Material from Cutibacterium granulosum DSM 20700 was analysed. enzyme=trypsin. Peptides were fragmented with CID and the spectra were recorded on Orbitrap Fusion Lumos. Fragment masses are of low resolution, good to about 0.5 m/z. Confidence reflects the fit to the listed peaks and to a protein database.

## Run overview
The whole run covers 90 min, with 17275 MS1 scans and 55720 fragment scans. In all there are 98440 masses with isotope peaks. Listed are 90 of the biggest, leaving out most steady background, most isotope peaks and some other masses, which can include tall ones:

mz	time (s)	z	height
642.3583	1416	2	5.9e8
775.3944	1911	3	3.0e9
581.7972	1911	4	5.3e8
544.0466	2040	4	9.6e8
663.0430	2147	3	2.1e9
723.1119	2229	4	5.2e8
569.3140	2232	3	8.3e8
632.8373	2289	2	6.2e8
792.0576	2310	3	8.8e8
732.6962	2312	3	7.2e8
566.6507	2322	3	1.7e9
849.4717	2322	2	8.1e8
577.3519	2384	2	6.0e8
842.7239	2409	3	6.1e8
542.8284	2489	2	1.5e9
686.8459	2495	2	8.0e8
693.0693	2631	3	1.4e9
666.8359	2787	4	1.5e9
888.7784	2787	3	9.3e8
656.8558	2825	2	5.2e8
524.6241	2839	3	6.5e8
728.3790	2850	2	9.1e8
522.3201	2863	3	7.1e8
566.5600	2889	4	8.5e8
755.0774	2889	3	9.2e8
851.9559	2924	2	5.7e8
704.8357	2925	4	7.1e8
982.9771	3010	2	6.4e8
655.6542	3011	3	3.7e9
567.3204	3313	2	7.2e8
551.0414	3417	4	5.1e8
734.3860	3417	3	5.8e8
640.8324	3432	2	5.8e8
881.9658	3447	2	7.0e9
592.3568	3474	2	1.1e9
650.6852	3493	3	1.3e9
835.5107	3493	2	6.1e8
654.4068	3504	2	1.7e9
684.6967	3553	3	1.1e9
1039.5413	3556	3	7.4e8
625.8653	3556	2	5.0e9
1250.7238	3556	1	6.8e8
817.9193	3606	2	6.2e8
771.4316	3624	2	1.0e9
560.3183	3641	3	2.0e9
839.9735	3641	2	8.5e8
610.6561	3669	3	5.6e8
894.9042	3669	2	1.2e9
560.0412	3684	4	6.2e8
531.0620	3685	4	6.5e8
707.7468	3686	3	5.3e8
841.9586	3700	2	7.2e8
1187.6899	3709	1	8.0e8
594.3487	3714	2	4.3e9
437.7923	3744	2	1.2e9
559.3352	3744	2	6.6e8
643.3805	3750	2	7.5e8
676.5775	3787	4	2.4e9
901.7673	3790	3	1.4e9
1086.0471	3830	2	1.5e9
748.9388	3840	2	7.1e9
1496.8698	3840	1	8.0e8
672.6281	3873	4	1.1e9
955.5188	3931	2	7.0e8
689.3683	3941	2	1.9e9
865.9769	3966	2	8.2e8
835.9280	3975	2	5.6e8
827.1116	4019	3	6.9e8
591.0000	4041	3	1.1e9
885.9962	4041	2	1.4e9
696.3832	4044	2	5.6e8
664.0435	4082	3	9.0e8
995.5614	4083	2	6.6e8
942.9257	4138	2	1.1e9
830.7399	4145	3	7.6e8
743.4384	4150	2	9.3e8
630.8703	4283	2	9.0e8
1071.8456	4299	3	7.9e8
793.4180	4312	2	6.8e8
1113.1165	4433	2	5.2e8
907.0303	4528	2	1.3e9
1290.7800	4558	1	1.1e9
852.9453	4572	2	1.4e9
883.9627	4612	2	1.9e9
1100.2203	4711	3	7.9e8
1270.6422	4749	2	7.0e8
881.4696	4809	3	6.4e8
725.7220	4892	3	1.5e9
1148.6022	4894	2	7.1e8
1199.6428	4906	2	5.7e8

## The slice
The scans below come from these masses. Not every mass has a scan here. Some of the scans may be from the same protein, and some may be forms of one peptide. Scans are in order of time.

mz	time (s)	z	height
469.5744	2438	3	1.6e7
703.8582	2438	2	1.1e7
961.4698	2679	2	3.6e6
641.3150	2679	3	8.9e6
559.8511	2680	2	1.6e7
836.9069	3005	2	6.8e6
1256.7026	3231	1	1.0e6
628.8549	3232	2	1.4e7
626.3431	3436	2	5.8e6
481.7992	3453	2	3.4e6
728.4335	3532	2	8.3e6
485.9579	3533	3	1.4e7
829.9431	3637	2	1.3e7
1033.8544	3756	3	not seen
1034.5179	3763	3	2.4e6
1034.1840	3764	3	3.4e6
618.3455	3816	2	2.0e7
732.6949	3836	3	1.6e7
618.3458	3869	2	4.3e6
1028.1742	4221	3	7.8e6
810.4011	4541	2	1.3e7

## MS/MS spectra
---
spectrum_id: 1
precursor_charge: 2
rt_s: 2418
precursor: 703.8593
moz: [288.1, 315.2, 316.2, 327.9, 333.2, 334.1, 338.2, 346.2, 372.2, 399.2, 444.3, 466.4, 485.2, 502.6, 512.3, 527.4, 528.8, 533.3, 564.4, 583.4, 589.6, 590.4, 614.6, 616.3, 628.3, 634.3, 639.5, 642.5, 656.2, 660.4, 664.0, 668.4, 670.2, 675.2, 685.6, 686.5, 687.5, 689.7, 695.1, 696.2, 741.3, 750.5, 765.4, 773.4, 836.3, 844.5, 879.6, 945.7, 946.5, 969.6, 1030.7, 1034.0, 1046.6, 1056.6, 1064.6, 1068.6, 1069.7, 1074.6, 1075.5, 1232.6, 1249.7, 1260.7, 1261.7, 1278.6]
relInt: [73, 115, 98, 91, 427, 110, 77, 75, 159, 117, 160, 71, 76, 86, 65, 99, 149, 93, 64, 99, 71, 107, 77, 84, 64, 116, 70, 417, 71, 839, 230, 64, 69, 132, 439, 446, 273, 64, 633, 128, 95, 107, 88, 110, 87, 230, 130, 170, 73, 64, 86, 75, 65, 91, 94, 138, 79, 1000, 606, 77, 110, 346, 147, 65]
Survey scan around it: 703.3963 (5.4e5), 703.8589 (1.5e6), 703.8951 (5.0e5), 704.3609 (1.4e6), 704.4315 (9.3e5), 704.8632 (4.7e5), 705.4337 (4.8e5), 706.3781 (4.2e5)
Ions assigned: 333.2 = y2, 634.3 = y5, 765.4 = y6, 1064.6 = y9, 642.5 = b6, 773.4 = b7, 844.5 = b8, 945.7 = b9, 1074.6 = b10, 1260.7 = b11, 444.3 = y3-H2O, 616.3 = y5-H2O, 1056.6 = b10-H2O, 315.2 = a3 or y2-H2O, 695.1 = parent-H2O++, 946.5 = b9 isotope, 1075.5 = b10 isotope, 1261.7 = b11 isotope
ID: RGELSVMATEWK, 99%
Protein: Lysine--tRNA ligase (lysS, A0A9X5LT51)

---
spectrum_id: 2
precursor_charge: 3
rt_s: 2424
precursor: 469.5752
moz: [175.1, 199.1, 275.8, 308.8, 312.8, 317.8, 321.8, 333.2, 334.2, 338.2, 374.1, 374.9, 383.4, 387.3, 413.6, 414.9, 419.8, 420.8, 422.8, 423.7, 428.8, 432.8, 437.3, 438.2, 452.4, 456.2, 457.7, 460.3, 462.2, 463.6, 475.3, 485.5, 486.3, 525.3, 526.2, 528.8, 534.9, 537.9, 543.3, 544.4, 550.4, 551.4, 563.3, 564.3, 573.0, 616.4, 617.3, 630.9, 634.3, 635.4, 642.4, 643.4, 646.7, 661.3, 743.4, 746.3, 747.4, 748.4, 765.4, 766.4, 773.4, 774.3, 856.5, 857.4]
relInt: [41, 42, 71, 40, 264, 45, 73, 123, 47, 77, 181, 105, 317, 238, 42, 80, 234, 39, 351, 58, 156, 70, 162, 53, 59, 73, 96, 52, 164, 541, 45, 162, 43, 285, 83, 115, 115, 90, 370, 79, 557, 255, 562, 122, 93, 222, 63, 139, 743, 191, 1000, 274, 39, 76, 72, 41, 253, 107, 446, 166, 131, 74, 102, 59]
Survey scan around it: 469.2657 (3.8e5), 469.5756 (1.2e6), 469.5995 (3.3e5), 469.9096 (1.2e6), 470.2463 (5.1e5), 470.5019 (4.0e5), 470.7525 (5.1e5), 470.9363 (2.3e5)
Same neutral mass as scan 1, at another charge and at about the same time. Recurring here: that scan's b6, b7, y2, y5 and y6.
Ions assigned: 333.2 = y2, 462.2 = y3, 563.3 = y4, 634.3 = y5, 317.8 = y5++, 765.4 = y6, 383.4 = y6++, 432.8 = y7++, 456.2 = b4, 543.3 = b5, 642.4 = b6, 321.8 = b6++, 773.4 = b7, 387.3 = b7++, 422.8 = b8++, 537.9 = b10++, 630.9 = b11++, 747.4 = y6-H2O, 525.3 = b5-H2O, 312.8 = b6-H2O++, 528.8 = b10-H2O++, 463.6 = parent-H2O+++, 526.2 = b5-H2O isotope, 544.4 = b5 isotope, 564.3 = y4 isotope, 635.4 = y5 isotope, 643.4 = b6 isotope, 748.4 = y6-H2O isotope, 766.4 = y6 isotope, 774.3 = b7 isotope
ID: RGELSVMATEWK, 99%
Protein: Lysine--tRNA ligase (lysS, A0A9X5LT51)

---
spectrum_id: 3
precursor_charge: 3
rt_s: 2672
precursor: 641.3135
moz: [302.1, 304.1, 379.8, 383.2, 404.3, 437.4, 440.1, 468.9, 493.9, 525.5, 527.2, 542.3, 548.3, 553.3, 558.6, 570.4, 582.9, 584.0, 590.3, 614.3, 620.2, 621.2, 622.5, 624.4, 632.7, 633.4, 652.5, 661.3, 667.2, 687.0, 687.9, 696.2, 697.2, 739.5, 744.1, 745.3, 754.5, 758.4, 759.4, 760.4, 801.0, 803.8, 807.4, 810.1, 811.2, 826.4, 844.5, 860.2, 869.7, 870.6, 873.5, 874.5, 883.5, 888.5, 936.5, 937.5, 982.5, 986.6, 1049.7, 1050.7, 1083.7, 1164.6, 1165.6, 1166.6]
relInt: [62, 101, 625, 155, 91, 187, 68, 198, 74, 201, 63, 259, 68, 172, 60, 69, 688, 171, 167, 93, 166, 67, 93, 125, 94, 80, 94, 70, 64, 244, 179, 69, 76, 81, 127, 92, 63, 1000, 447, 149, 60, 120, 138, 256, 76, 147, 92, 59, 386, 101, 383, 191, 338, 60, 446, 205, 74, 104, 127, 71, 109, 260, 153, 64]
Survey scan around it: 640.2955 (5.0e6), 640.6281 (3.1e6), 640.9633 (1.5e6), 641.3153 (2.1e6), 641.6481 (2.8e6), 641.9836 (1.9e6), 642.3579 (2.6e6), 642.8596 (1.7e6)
Ions assigned: 590.3 = y5, 661.3 = y6, 758.4 = y7, 379.8 = y7++, 873.5 = y8, 437.4 = y8++, 986.6 = y9, 493.9 = y9++, 869.7 = y16++, 807.4 = b8, 936.5 = b9, 468.9 = b9++, 1049.7 = b10, 525.5 = b10++, 1164.6 = b11, 582.9 = b11++, 888.5 = b17++, 622.5 = b12-H2O++, 404.3 = y4 or b8++, 759.4 = y7 isotope, 874.5 = y8 isotope, 937.5 = b9 isotope, 1050.7 = b10 isotope, 1165.6 = b11 isotope
ID: AIAAEHDVEIDPAWEAGK, 99%
Protein: Lysine--tRNA ligase (lysS, A0A9X5LT51)

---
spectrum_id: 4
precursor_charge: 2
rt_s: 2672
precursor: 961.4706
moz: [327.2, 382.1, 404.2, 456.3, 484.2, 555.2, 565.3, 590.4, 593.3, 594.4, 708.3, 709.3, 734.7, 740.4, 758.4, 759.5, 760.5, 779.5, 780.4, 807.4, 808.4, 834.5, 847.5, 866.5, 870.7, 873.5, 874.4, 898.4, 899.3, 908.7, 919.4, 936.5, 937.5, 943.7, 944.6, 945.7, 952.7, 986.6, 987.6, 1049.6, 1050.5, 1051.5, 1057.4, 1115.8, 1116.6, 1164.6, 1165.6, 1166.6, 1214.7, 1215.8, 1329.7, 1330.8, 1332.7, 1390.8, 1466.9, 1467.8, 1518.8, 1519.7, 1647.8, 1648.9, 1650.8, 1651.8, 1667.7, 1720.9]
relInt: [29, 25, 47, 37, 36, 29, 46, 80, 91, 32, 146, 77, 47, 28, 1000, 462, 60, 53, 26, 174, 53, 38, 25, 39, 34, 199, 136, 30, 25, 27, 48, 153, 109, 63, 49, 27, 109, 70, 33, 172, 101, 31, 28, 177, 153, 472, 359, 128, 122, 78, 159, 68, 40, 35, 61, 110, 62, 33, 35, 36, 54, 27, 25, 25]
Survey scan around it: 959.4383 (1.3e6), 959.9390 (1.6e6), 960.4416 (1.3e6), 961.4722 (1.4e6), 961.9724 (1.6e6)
Same neutral mass as scan 3, in a different charge state and at about the same time. The peaks in common include scan 3's b8, b9, b10, b11, y5, y7, y8 and y9.
Ions assigned: 404.2 = y4, 590.4 = y5, 758.4 = y7, 873.5 = y8, 986.6 = y9, 1115.8 = y10, 1214.7 = y11, 1329.7 = y12, 1466.9 = y13, 327.2 = b4, 456.3 = b5, 593.3 = b6, 708.3 = b7, 807.4 = b8, 936.5 = b9, 1049.6 = b10, 1164.6 = b11, 1332.7 = b13, 1518.8 = b14, 1647.8 = b15, 740.4 = y7-H2O, 1720.9 = y16-NH3, 779.5 = a8, 952.7 = parent-H2O++, 594.4 = b6 isotope, 709.3 = b7 isotope, 759.5 = y7 isotope, 808.4 = b8 isotope, 874.4 = y8 isotope, 937.5 = b9 isotope, 987.6 = y9 isotope, 1050.5 = b10 isotope, 1116.6 = y10 isotope, 1165.6 = b11 isotope, 1215.8 = y11 isotope, 1330.8 = y12 isotope, 1519.7 = b14 isotope
ID: AIAAEHDVEIDPAWEAGK, 99%
Protein: Lysine--tRNA ligase (lysS, A0A9X5LT51)

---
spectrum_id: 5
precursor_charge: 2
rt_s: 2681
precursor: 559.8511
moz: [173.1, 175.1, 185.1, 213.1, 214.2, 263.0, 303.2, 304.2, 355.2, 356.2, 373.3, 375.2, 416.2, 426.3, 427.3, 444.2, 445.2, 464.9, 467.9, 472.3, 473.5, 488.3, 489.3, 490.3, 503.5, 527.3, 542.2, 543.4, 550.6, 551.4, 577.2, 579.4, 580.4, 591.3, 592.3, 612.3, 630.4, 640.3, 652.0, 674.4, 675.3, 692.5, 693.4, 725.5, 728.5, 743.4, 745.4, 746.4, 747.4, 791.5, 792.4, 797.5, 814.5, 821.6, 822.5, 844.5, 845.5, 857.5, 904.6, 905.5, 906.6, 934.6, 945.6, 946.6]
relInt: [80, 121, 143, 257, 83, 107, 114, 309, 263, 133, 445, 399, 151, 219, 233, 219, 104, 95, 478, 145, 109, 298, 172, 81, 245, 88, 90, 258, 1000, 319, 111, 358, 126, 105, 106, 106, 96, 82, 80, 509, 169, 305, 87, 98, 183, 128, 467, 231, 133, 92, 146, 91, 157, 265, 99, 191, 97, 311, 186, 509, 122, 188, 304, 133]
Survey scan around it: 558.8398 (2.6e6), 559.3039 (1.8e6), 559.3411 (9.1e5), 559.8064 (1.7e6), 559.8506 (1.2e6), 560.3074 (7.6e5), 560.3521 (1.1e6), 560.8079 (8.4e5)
Ions assigned: 175.1 = y1, 303.2 = y2, 416.2 = y3, 579.4 = y4, 692.5 = y5, 821.6 = y6, 934.6 = y7, 467.9 = y7++, 503.5 = y8++, 185.1 = b2, 427.3 = b4, 550.6 = parent-H2O++, 580.4 = y4 isotope, 693.4 = y5 isotope, 822.5 = y6 isotope
ID: IALELYLKR, 99%
Protein: Lysine--tRNA ligase (lysS, A0A9X5LT51)

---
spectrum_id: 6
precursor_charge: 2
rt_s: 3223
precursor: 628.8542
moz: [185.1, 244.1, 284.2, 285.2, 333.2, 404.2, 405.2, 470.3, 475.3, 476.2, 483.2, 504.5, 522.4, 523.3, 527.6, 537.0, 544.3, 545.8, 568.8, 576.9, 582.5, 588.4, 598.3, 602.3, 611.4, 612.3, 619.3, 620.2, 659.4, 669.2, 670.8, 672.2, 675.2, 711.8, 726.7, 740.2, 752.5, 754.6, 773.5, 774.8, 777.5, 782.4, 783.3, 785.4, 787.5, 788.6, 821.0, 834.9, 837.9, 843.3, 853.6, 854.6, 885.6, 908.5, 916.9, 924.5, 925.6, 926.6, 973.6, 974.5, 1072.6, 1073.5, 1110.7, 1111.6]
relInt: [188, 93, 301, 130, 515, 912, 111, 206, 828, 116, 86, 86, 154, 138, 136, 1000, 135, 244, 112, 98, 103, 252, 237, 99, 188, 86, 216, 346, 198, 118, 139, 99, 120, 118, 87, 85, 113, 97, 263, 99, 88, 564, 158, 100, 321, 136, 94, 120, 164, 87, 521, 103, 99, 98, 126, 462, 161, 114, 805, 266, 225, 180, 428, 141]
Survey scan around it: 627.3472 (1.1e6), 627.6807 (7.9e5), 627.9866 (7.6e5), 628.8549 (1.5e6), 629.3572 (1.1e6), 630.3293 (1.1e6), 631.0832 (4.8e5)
Ions assigned: 333.2 = y2, 404.2 = y3, 475.3 = y4, 588.4 = y5, 659.4 = y6, 787.5 = y7, 973.6 = y9, 1072.6 = y10, 537.0 = y10++, 185.1 = b2, 284.2 = b3, 470.3 = b5, 598.3 = b6, 669.2 = b7, 782.4 = b8, 853.6 = b9, 924.5 = b10, 1110.7 = b11, 620.2 = parent-H2O++, 405.2 = y3 isotope, 476.2 = y4 isotope, 783.3 = b8 isotope, 788.6 = y7 isotope, 854.6 = b9 isotope, 925.6 = b10 isotope, 974.5 = y9 isotope, 1073.5 = y10 isotope, 1111.6 = b11 isotope
ID: ALVGEQALAAWK, 99%
Protein: Lysine--tRNA ligase (lysS, A0A9X5LT51)

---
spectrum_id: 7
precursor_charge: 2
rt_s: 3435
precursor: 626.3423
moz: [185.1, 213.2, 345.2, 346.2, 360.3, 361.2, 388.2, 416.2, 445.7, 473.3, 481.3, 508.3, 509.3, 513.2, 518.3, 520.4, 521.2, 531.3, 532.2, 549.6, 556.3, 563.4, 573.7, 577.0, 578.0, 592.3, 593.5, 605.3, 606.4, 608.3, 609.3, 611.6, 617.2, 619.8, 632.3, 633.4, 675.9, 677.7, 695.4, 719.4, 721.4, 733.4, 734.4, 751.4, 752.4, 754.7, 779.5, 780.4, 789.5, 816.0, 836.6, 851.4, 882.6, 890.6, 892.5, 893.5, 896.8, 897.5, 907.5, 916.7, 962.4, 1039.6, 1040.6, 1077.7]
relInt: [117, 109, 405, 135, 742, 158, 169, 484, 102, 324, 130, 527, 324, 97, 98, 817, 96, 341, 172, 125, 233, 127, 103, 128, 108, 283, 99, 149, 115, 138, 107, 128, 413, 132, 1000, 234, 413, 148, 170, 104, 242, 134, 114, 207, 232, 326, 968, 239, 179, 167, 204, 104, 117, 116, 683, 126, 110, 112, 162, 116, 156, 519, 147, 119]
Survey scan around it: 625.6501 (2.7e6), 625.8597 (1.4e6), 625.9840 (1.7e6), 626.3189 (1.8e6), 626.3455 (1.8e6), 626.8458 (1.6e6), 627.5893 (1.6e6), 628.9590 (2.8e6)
Ions assigned: 345.2 = y3, 416.2 = y4, 531.3 = y5, 632.3 = y6, 779.5 = y7, 892.5 = y8, 1039.6 = y9, 520.4 = y9++, 213.2 = b2, 360.3 = b3, 473.3 = b4, 721.4 = b6, 836.6 = b7, 907.5 = b8, 1077.7 = b10, 592.3 = a5, 617.2 = parent-H2O++, 361.2 = b3 isotope, 633.4 = y6 isotope, 780.4 = y7 isotope, 893.5 = y8 isotope, 1040.6 = y9 isotope
ID: LVM[Oxidation]LFTDAGIR, 99%
Protein: Lysine--tRNA ligase (lysS, A0A9X5LT51)

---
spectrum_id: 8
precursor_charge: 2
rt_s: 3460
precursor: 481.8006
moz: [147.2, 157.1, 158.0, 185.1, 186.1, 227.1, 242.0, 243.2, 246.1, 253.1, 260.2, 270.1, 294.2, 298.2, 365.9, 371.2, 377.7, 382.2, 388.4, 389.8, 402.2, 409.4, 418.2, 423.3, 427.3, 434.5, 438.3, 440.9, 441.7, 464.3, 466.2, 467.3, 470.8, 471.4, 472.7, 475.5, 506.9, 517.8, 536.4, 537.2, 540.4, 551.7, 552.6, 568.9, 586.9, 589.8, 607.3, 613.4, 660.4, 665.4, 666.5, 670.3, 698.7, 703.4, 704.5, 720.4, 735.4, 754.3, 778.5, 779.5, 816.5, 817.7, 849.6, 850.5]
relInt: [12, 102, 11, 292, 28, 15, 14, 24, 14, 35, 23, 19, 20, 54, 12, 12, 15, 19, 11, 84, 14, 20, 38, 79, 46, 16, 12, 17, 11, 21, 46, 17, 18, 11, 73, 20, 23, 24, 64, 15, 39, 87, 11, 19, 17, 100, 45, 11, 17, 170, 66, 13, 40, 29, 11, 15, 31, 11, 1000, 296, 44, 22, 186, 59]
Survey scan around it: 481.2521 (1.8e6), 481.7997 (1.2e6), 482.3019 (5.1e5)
Against scan 5, the neutral mass is about 156.10 Da lighter. The peaks in common include scan 5's b2 and b4. Moved by the same mass: that scan's y3 to 260.2 (y2 here), y4 to 423.3 (y3 here), y5 to 536.4 (y4 here), y6 to 665.4 (y5 here), y7 to 778.5 (y6 here).
Ions assigned: 260.2 = y2, 423.3 = y3, 536.4 = y4, 665.4 = y5, 778.5 = y6, 389.8 = y6++, 849.6 = y7, 185.1 = b2, 298.2 = b3, 427.3 = b4, 540.4 = b5, 703.4 = b6, 816.5 = b7, 243.2 = y2-NH3, 157.1 = a2, 537.2 = y4 isotope, 666.5 = y5 isotope, 704.5 = b6 isotope, 779.5 = y6 isotope, 817.7 = b7 isotope, 850.5 = y7 isotope
ID: IALELYLK, 99%
Protein: Lysine--tRNA ligase (lysS, A0A9X5LT51)

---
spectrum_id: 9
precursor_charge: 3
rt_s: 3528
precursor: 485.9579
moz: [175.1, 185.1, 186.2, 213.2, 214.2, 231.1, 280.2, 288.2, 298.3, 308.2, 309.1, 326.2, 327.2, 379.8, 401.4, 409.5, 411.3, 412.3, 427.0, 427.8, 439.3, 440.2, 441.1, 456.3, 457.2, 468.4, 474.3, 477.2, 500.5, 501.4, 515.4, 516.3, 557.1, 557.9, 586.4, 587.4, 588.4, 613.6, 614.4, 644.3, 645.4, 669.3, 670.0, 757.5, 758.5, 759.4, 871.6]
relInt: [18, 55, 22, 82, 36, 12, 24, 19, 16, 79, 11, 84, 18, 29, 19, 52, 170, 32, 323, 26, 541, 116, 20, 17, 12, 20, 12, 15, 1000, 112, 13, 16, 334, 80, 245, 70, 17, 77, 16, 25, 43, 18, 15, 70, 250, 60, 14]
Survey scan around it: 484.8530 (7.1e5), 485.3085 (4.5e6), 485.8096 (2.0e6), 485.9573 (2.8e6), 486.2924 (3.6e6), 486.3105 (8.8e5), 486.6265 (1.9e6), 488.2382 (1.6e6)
Ions assigned: 427.0 = y7++, 500.5 = y8++, 557.1 = y9++, 613.6 = y10++, 409.5 = y10+++, 213.2 = b2-H2O, 326.2 = b3-H2O, 439.3 = b4-H2O, 586.4 = b5-H2O, 440.2 = b4-H2O isotope, 587.4 = b5-H2O isotope
ID: ETILFPLLKPER, 99%
Protein: Lysine--tRNA ligase (lysS, A0A9X5LT51)

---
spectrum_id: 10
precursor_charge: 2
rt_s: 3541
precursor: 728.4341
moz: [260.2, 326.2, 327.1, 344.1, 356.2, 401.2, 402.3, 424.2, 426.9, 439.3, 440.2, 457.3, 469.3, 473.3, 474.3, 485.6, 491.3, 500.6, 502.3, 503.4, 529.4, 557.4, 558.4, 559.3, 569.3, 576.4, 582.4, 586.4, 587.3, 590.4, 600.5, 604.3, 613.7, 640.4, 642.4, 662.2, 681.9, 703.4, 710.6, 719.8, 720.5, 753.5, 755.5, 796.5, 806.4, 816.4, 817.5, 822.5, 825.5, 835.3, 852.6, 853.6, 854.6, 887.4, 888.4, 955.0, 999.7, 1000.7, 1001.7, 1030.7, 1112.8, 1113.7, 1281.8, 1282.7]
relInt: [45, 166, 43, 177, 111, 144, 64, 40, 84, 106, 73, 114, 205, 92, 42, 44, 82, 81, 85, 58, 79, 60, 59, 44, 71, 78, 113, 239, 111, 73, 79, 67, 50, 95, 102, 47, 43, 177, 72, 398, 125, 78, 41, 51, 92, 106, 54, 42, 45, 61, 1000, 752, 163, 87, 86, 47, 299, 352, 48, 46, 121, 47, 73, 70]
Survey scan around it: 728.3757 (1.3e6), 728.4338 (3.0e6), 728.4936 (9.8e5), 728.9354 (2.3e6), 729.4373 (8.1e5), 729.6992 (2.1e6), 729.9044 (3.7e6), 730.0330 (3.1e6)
Ions assigned: 401.2 = y3, 529.4 = y4, 642.4 = y5, 755.5 = y6, 852.6 = y7, 426.9 = y7++, 999.7 = y8, 500.6 = y8++, 1112.8 = y9, 344.1 = b3, 457.3 = b4, 1281.8 = b11, 491.3 = y8-H2O++, 326.2 = b3-H2O, 439.3 = b4-H2O, 586.4 = b5-H2O, 796.5 = b7-H2O, 576.4 = a5, 719.8 = parent-H2O++, 587.3 = b5-H2O isotope, 1113.7 = y9 isotope, 1282.7 = b11 isotope
ID: ETILFPLLKPER, 99%
Protein: Lysine--tRNA ligase (lysS, A0A9X5LT51)

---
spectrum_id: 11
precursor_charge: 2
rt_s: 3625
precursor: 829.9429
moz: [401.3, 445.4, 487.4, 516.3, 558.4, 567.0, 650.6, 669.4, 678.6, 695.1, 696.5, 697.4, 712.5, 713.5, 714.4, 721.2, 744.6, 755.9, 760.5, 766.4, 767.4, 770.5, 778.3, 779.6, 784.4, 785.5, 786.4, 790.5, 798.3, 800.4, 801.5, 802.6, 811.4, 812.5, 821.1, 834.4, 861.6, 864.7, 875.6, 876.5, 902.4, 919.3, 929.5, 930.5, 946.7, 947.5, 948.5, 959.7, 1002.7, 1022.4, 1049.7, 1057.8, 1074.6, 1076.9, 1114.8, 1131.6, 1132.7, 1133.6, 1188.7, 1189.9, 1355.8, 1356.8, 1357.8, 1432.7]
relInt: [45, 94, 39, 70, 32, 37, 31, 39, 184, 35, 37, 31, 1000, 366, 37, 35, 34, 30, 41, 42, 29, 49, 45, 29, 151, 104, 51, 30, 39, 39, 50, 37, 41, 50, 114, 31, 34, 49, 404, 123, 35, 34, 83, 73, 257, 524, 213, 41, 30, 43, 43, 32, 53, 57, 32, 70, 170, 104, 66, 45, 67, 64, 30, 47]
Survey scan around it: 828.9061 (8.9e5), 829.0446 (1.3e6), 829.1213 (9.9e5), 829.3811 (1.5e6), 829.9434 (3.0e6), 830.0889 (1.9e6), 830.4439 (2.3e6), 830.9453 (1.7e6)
Ions assigned: 401.3 = y3, 516.3 = y4, 712.5 = y6, 875.6 = y7, 946.7 = y8, 1074.6 = y9, 1131.6 = y10, 1188.7 = y11, 1432.7 = y13, 784.4 = b8, 947.5 = b9, 766.4 = b8-H2O, 929.5 = b9-H2O or y8-NH3, 821.1 = parent-H2O++, 876.5 = y7 isotope, 948.5 = b9 isotope, 1189.9 = y11 isotope
ID: IIDEGGQAYPVDLLR, 99%
Protein: Lysine--tRNA ligase (lysS, A0A9X5LT51)

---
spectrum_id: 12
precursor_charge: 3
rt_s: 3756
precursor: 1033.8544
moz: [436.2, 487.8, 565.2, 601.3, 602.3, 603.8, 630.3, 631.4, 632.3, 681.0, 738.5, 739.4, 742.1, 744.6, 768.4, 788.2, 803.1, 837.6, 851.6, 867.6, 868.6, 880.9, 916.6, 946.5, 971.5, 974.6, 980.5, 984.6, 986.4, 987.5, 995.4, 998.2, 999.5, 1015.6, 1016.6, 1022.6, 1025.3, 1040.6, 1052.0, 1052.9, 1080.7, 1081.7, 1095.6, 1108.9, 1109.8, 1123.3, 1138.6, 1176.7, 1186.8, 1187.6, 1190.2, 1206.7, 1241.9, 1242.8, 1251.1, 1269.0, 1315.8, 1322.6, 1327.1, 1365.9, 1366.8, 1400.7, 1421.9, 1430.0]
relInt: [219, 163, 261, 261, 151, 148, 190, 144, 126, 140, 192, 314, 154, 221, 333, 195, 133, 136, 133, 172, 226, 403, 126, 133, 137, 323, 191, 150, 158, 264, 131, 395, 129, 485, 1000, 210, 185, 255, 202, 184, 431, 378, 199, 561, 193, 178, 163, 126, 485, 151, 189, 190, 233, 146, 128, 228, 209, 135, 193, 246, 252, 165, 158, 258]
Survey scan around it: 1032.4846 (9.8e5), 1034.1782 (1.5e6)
Ions assigned: 601.3 = y5, 738.5 = y6, 837.6 = y7, 974.6 = y8, 487.8 = y8++, 630.3 = y10++, 880.9 = y14++, 1052.0 = y17++, 1108.9 = y18++, 739.4 = y18+++, 1186.8 = y20++, 1365.9 = y23++, 1430.0 = y24++, 768.4 = b7-NH3, 980.5 = b9-NH3, 1095.6 = b10-NH3
ID: QIQTEQGVIDLDGQWEWVHVHPELSR, 99%
Protein: Lysine--tRNA ligase (lysS, A0A9X5LT51)

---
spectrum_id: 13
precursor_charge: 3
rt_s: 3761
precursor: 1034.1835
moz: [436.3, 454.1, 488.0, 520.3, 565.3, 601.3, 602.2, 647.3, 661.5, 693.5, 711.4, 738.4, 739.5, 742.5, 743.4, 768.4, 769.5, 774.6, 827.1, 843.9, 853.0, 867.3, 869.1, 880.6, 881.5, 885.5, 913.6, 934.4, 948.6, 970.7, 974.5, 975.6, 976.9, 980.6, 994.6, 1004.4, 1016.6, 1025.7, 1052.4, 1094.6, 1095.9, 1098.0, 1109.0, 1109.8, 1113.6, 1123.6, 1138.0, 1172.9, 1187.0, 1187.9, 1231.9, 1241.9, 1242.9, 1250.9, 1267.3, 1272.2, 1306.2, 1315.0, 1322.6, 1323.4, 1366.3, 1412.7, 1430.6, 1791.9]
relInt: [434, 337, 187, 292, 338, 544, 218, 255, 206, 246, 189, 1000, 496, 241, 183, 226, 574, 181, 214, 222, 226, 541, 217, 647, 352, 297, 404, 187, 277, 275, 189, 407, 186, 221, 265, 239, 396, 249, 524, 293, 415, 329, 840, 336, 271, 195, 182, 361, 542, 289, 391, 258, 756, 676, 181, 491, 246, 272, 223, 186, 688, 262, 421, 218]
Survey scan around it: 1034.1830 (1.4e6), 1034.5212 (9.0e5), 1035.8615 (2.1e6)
Ions assigned: 601.3 = y5, 738.4 = y6, 974.5 = y8, 488.0 = y8++, 880.6 = y14++, 994.6 = y16++, 1052.4 = y17++, 1109.0 = y18++, 1187.0 = y20++, 1250.9 = y21++, 1315.0 = y22++, 1306.2 = y22-H2O++, 711.4 = b6-NH3, 768.4 = b7-NH3, 980.6 = b9-NH3, 1094.6 = b10-H2O, 1322.6 = b12-H2O, 602.2 = y5 isotope, 739.5 = y6 isotope
ID: QIQTEQGVIDLDGQWEWVHVHPELSR with an M+1 precursor, 60%; or QIQTEQ[Deamidated]GVIDLDGQWEWVHVHPELSR, 10%; or QIQ[Deamidated]TEQGVIDLDGQWEWVHVHPELSR, 5%; or QIQTEQGVIDLDGQ[Deamidated]WEWVHVHPELSR, 5%
Protein: Lysine--tRNA ligase (lysS, A0A9X5LT51)

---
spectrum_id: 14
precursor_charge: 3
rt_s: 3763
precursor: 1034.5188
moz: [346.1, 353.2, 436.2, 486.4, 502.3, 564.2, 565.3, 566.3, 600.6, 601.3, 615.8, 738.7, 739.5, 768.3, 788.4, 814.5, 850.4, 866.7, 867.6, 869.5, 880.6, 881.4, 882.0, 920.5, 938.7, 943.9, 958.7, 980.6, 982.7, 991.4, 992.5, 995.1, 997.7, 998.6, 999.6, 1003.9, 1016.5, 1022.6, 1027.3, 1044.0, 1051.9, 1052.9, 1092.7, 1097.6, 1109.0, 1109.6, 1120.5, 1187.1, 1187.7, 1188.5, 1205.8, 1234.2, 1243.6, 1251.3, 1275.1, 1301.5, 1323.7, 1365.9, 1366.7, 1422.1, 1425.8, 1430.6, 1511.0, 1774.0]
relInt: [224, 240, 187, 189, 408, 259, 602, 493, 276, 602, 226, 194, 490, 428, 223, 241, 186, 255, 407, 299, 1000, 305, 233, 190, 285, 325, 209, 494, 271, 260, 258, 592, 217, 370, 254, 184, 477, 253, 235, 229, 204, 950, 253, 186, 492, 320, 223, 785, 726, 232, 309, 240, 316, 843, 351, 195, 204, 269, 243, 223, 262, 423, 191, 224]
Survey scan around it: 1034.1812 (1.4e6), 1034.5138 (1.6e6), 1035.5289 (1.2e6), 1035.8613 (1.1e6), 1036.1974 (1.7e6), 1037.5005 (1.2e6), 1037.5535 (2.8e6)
Ions assigned: 601.3 = y5, 938.7 = y15++, 995.1 = y16++, 1052.9 = y17++, 1109.0 = y18++, 1187.1 = y20++, 1251.3 = y21++, 1430.6 = y24++, 997.7 = b9, 866.7 = b22+++, 486.4 = y4-H2O, 353.2 = b3-NH3, 768.3 = b7-NH3, 1323.7 = b12-NH3
ID: QIQTEQGVIDLDGQ[Deamidated]WEWVHVHPELSR with an M+1 precursor, 85%
Protein: Lysine--tRNA ligase (lysS, A0A9X5LT51)

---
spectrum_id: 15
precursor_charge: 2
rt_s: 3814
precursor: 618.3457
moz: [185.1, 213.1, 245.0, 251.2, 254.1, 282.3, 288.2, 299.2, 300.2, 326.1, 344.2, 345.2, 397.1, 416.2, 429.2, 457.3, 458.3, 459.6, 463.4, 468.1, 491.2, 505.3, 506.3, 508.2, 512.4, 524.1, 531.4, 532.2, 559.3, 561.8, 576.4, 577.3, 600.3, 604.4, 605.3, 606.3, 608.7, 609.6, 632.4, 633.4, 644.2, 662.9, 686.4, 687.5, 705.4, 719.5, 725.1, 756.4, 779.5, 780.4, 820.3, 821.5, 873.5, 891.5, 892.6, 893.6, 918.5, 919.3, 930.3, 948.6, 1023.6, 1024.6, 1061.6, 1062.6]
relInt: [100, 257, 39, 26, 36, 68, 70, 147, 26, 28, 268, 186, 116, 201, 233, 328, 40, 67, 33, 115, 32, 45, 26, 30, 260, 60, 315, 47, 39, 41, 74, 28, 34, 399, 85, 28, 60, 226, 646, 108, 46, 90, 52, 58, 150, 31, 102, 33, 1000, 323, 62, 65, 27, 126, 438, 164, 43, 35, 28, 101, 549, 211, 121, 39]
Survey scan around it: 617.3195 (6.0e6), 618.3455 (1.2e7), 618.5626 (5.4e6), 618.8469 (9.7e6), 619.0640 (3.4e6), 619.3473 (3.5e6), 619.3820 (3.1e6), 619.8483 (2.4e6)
Compared with scan 7, this peptide measures about 15.99 Da lighter. Recurring here: that scan's b2, y3, y4, y5, y6, y7 and y8. Moved by the same mass: that scan's b3 to 344.2, b4 to 457.3, b6 to 705.4, b7 to 820.3, b8 to 891.5.
Ions assigned: 288.2 = y2, 345.2 = y3, 416.2 = y4, 531.4 = y5, 632.4 = y6, 779.5 = y7, 892.6 = y8, 1023.6 = y9, 512.4 = y9++, 213.1 = b2, 344.2 = b3, 457.3 = b4, 604.4 = b5, 705.4 = b6, 820.3 = b7, 891.5 = b8, 948.6 = b9, 1061.6 = b10, 687.5 = b6-H2O, 873.5 = b8-H2O, 185.1 = a2, 429.2 = a4, 576.4 = a5, 609.6 = parent-H2O++, 458.3 = b4 isotope, 532.2 = y5 isotope, 605.3 = b5 isotope, 633.4 = y6 isotope, 780.4 = y7 isotope, 893.6 = y8 isotope, 1024.6 = y9 isotope, 1062.6 = b10 isotope
ID: LVMLFTDAGIR, 99%
Protein: Lysine--tRNA ligase (lysS, A0A9X5LT51)

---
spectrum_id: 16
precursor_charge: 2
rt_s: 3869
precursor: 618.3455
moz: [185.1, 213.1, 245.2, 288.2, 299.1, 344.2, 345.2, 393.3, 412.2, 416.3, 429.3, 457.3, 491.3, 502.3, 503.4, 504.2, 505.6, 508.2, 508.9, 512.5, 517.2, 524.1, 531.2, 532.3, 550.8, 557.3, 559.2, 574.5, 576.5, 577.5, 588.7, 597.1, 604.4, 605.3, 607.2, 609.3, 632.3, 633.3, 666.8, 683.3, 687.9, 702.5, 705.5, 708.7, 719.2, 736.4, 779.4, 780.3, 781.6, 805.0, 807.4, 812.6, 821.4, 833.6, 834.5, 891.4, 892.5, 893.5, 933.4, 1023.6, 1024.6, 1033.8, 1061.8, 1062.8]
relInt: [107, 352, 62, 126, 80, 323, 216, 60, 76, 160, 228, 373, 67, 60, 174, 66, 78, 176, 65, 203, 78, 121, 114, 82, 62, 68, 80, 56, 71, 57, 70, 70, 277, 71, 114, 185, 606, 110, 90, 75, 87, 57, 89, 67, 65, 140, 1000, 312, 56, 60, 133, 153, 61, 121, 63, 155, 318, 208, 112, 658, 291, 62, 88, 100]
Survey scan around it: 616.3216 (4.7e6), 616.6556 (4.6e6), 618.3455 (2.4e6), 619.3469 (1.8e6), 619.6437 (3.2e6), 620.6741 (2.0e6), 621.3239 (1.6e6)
Same precursor as scan 15. The peaks in common include scan 15's y3, y4, y5, y6, y7, y8, y9 and y9++.
Ions assigned: 288.2 = y2, 345.2 = y3, 416.3 = y4, 531.2 = y5, 632.3 = y6, 779.4 = y7, 892.5 = y8, 1023.6 = y9, 512.5 = y9++, 213.1 = b2, 344.2 = b3, 457.3 = b4, 604.4 = b5, 705.5 = b6, 891.4 = b8, 503.4 = y9-H2O++, 185.1 = a2, 429.3 = a4, 576.5 = a5, 609.3 = parent-H2O++, 605.3 = b5 isotope, 633.3 = y6 isotope, 780.3 = y7 isotope, 893.5 = y8 isotope, 1024.6 = y9 isotope
ID: LVMLFTDAGIR, 99%
Protein: Lysine--tRNA ligase (lysS, A0A9X5LT51)

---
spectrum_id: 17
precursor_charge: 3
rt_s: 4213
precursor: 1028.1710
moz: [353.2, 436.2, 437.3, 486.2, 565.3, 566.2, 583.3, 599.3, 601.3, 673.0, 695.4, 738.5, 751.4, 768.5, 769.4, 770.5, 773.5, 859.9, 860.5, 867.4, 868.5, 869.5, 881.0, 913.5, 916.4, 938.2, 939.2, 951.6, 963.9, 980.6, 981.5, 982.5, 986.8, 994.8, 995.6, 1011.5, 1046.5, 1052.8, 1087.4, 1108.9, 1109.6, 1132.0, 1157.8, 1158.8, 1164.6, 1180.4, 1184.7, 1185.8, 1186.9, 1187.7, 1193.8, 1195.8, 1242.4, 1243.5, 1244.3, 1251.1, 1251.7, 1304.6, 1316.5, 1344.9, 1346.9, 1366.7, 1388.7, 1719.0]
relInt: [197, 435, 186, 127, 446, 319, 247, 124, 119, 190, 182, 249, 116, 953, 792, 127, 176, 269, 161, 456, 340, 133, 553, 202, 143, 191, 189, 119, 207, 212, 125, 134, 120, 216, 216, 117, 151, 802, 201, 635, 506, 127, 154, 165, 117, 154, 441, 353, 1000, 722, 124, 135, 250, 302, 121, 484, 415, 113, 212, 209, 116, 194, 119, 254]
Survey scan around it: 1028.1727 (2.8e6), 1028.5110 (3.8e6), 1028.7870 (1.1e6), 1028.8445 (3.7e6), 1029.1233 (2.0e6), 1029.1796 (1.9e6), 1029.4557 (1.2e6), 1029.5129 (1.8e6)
Compared with scan 12, the neutral mass is about 17.05 Da lighter. Recurring here: that scan's y5, y6, y18++ and y20++.
Ions assigned: 601.3 = y5, 738.5 = y6, 1388.7 = y11, 938.2 = y15++, 994.8 = y16++, 1108.9 = y18++, 1186.9 = y20++, 1251.1 = y21++, 353.2 = b3, 583.3 = b5, 768.5 = b7, 867.4 = b8, 980.6 = b9, 860.5 = b22+++, 436.2 = b4-H2O, 565.3 = b5-H2O, 751.4 = b7-NH3, 981.5 = b9 isotope
ID: [Gln->pyro-Glu]-QIQTEQGVIDLDGQWEWVHVHPELSR, 90%
Protein: Lysine--tRNA ligase (lysS, A0A9X5LT51)

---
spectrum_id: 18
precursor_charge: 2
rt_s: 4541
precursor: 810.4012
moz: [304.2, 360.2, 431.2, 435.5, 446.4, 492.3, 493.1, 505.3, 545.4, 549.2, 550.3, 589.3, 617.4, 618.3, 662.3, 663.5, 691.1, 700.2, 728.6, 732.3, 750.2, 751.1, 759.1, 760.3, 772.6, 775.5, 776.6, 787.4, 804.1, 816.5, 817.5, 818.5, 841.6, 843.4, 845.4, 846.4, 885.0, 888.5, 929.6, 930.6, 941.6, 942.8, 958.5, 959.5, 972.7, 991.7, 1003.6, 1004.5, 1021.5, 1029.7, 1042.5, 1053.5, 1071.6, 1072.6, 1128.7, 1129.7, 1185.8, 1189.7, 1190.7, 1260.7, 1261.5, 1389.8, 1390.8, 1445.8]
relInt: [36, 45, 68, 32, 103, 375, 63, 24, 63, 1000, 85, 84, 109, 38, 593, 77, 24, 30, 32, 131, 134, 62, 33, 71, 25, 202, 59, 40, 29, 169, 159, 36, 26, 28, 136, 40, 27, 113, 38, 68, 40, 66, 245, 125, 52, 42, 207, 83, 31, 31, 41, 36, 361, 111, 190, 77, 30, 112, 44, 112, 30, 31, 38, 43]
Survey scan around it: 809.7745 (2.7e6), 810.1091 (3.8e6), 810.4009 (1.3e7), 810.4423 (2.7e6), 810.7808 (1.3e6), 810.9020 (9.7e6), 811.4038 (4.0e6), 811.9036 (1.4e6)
Ions assigned: 304.2 = y2, 492.3 = y4, 549.2 = y5, 662.3 = y6, 775.5 = y7, 888.5 = y8, 1003.6 = y9, 1189.7 = y10, 1260.7 = y11, 1389.8 = y12, 360.2 = b3, 431.2 = b4, 617.4 = b5, 732.3 = b6, 845.4 = b7, 958.5 = b8, 1071.6 = b9, 1128.7 = b10, 1185.8 = b11, 1445.8 = b13, 1053.5 = b9-H2O, 589.3 = a5, 930.6 = a8, 493.1 = y4 isotope, 550.3 = y5 isotope, 618.3 = b5 isotope, 663.5 = y6 isotope, 776.6 = y7 isotope, 846.4 = b7 isotope, 959.5 = b8 isotope, 1004.5 = y9 isotope, 1072.6 = b9 isotope, 1129.7 = b10 isotope, 1190.7 = y10 isotope, 1261.5 = y11 isotope
ID: MVEAWDLIIGGMER, 99%
Protein: Lysine--tRNA ligase (lysS, A0A9X5LT51)

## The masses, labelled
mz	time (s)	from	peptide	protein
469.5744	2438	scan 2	RGELSVMATEWK	lysS
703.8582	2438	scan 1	RGELSVMATEWK	lysS
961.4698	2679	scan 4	AIAAEHDVEIDPAWEAGK	lysS
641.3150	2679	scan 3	AIAAEHDVEIDPAWEAGK	lysS
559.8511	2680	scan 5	IALELYLKR	lysS
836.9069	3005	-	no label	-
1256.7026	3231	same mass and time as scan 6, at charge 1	ALVGEQALAAWK	lysS
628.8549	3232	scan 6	ALVGEQALAAWK	lysS
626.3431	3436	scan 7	LVM[Oxidation]LFTDAGIR	lysS
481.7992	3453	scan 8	IALELYLK	lysS
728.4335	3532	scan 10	ETILFPLLKPER	lysS
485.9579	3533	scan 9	ETILFPLLKPER	lysS
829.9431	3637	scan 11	IIDEGGQAYPVDLLR	lysS
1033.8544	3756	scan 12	QIQTEQGVIDLDGQWEWVHVHPELSR	lysS
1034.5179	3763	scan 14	QIQTEQGVIDLDGQ[Deamidated]WEWVHVHPELSR with an M+1 precursor	lysS
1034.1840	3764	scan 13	QIQTEQGVIDLDGQWEWVHVHPELSR with an M+1 precursor (modification uncertain)	lysS
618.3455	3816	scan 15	LVMLFTDAGIR	lysS
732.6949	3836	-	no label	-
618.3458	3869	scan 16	LVMLFTDAGIR	lysS
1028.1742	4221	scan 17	[Gln->pyro-Glu]-QIQTEQGVIDLDGQWEWVHVHPELSR	lysS
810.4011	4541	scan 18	MVEAWDLIIGGMER	lysS

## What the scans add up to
- Scans 1, 2, 3, 4, 5, 6, 7, 8, 9, 10, 11, 12, 13, 14, 15, 16, 17 and 18: 10 peptides of Lysine--tRNA ligase (lysS, A0A9X5LT51). These scans cover residues 11-25, 96-107, 127-138, 231-239, 302-327, 344-361, 401-414 and 473-495 of its 495 residues.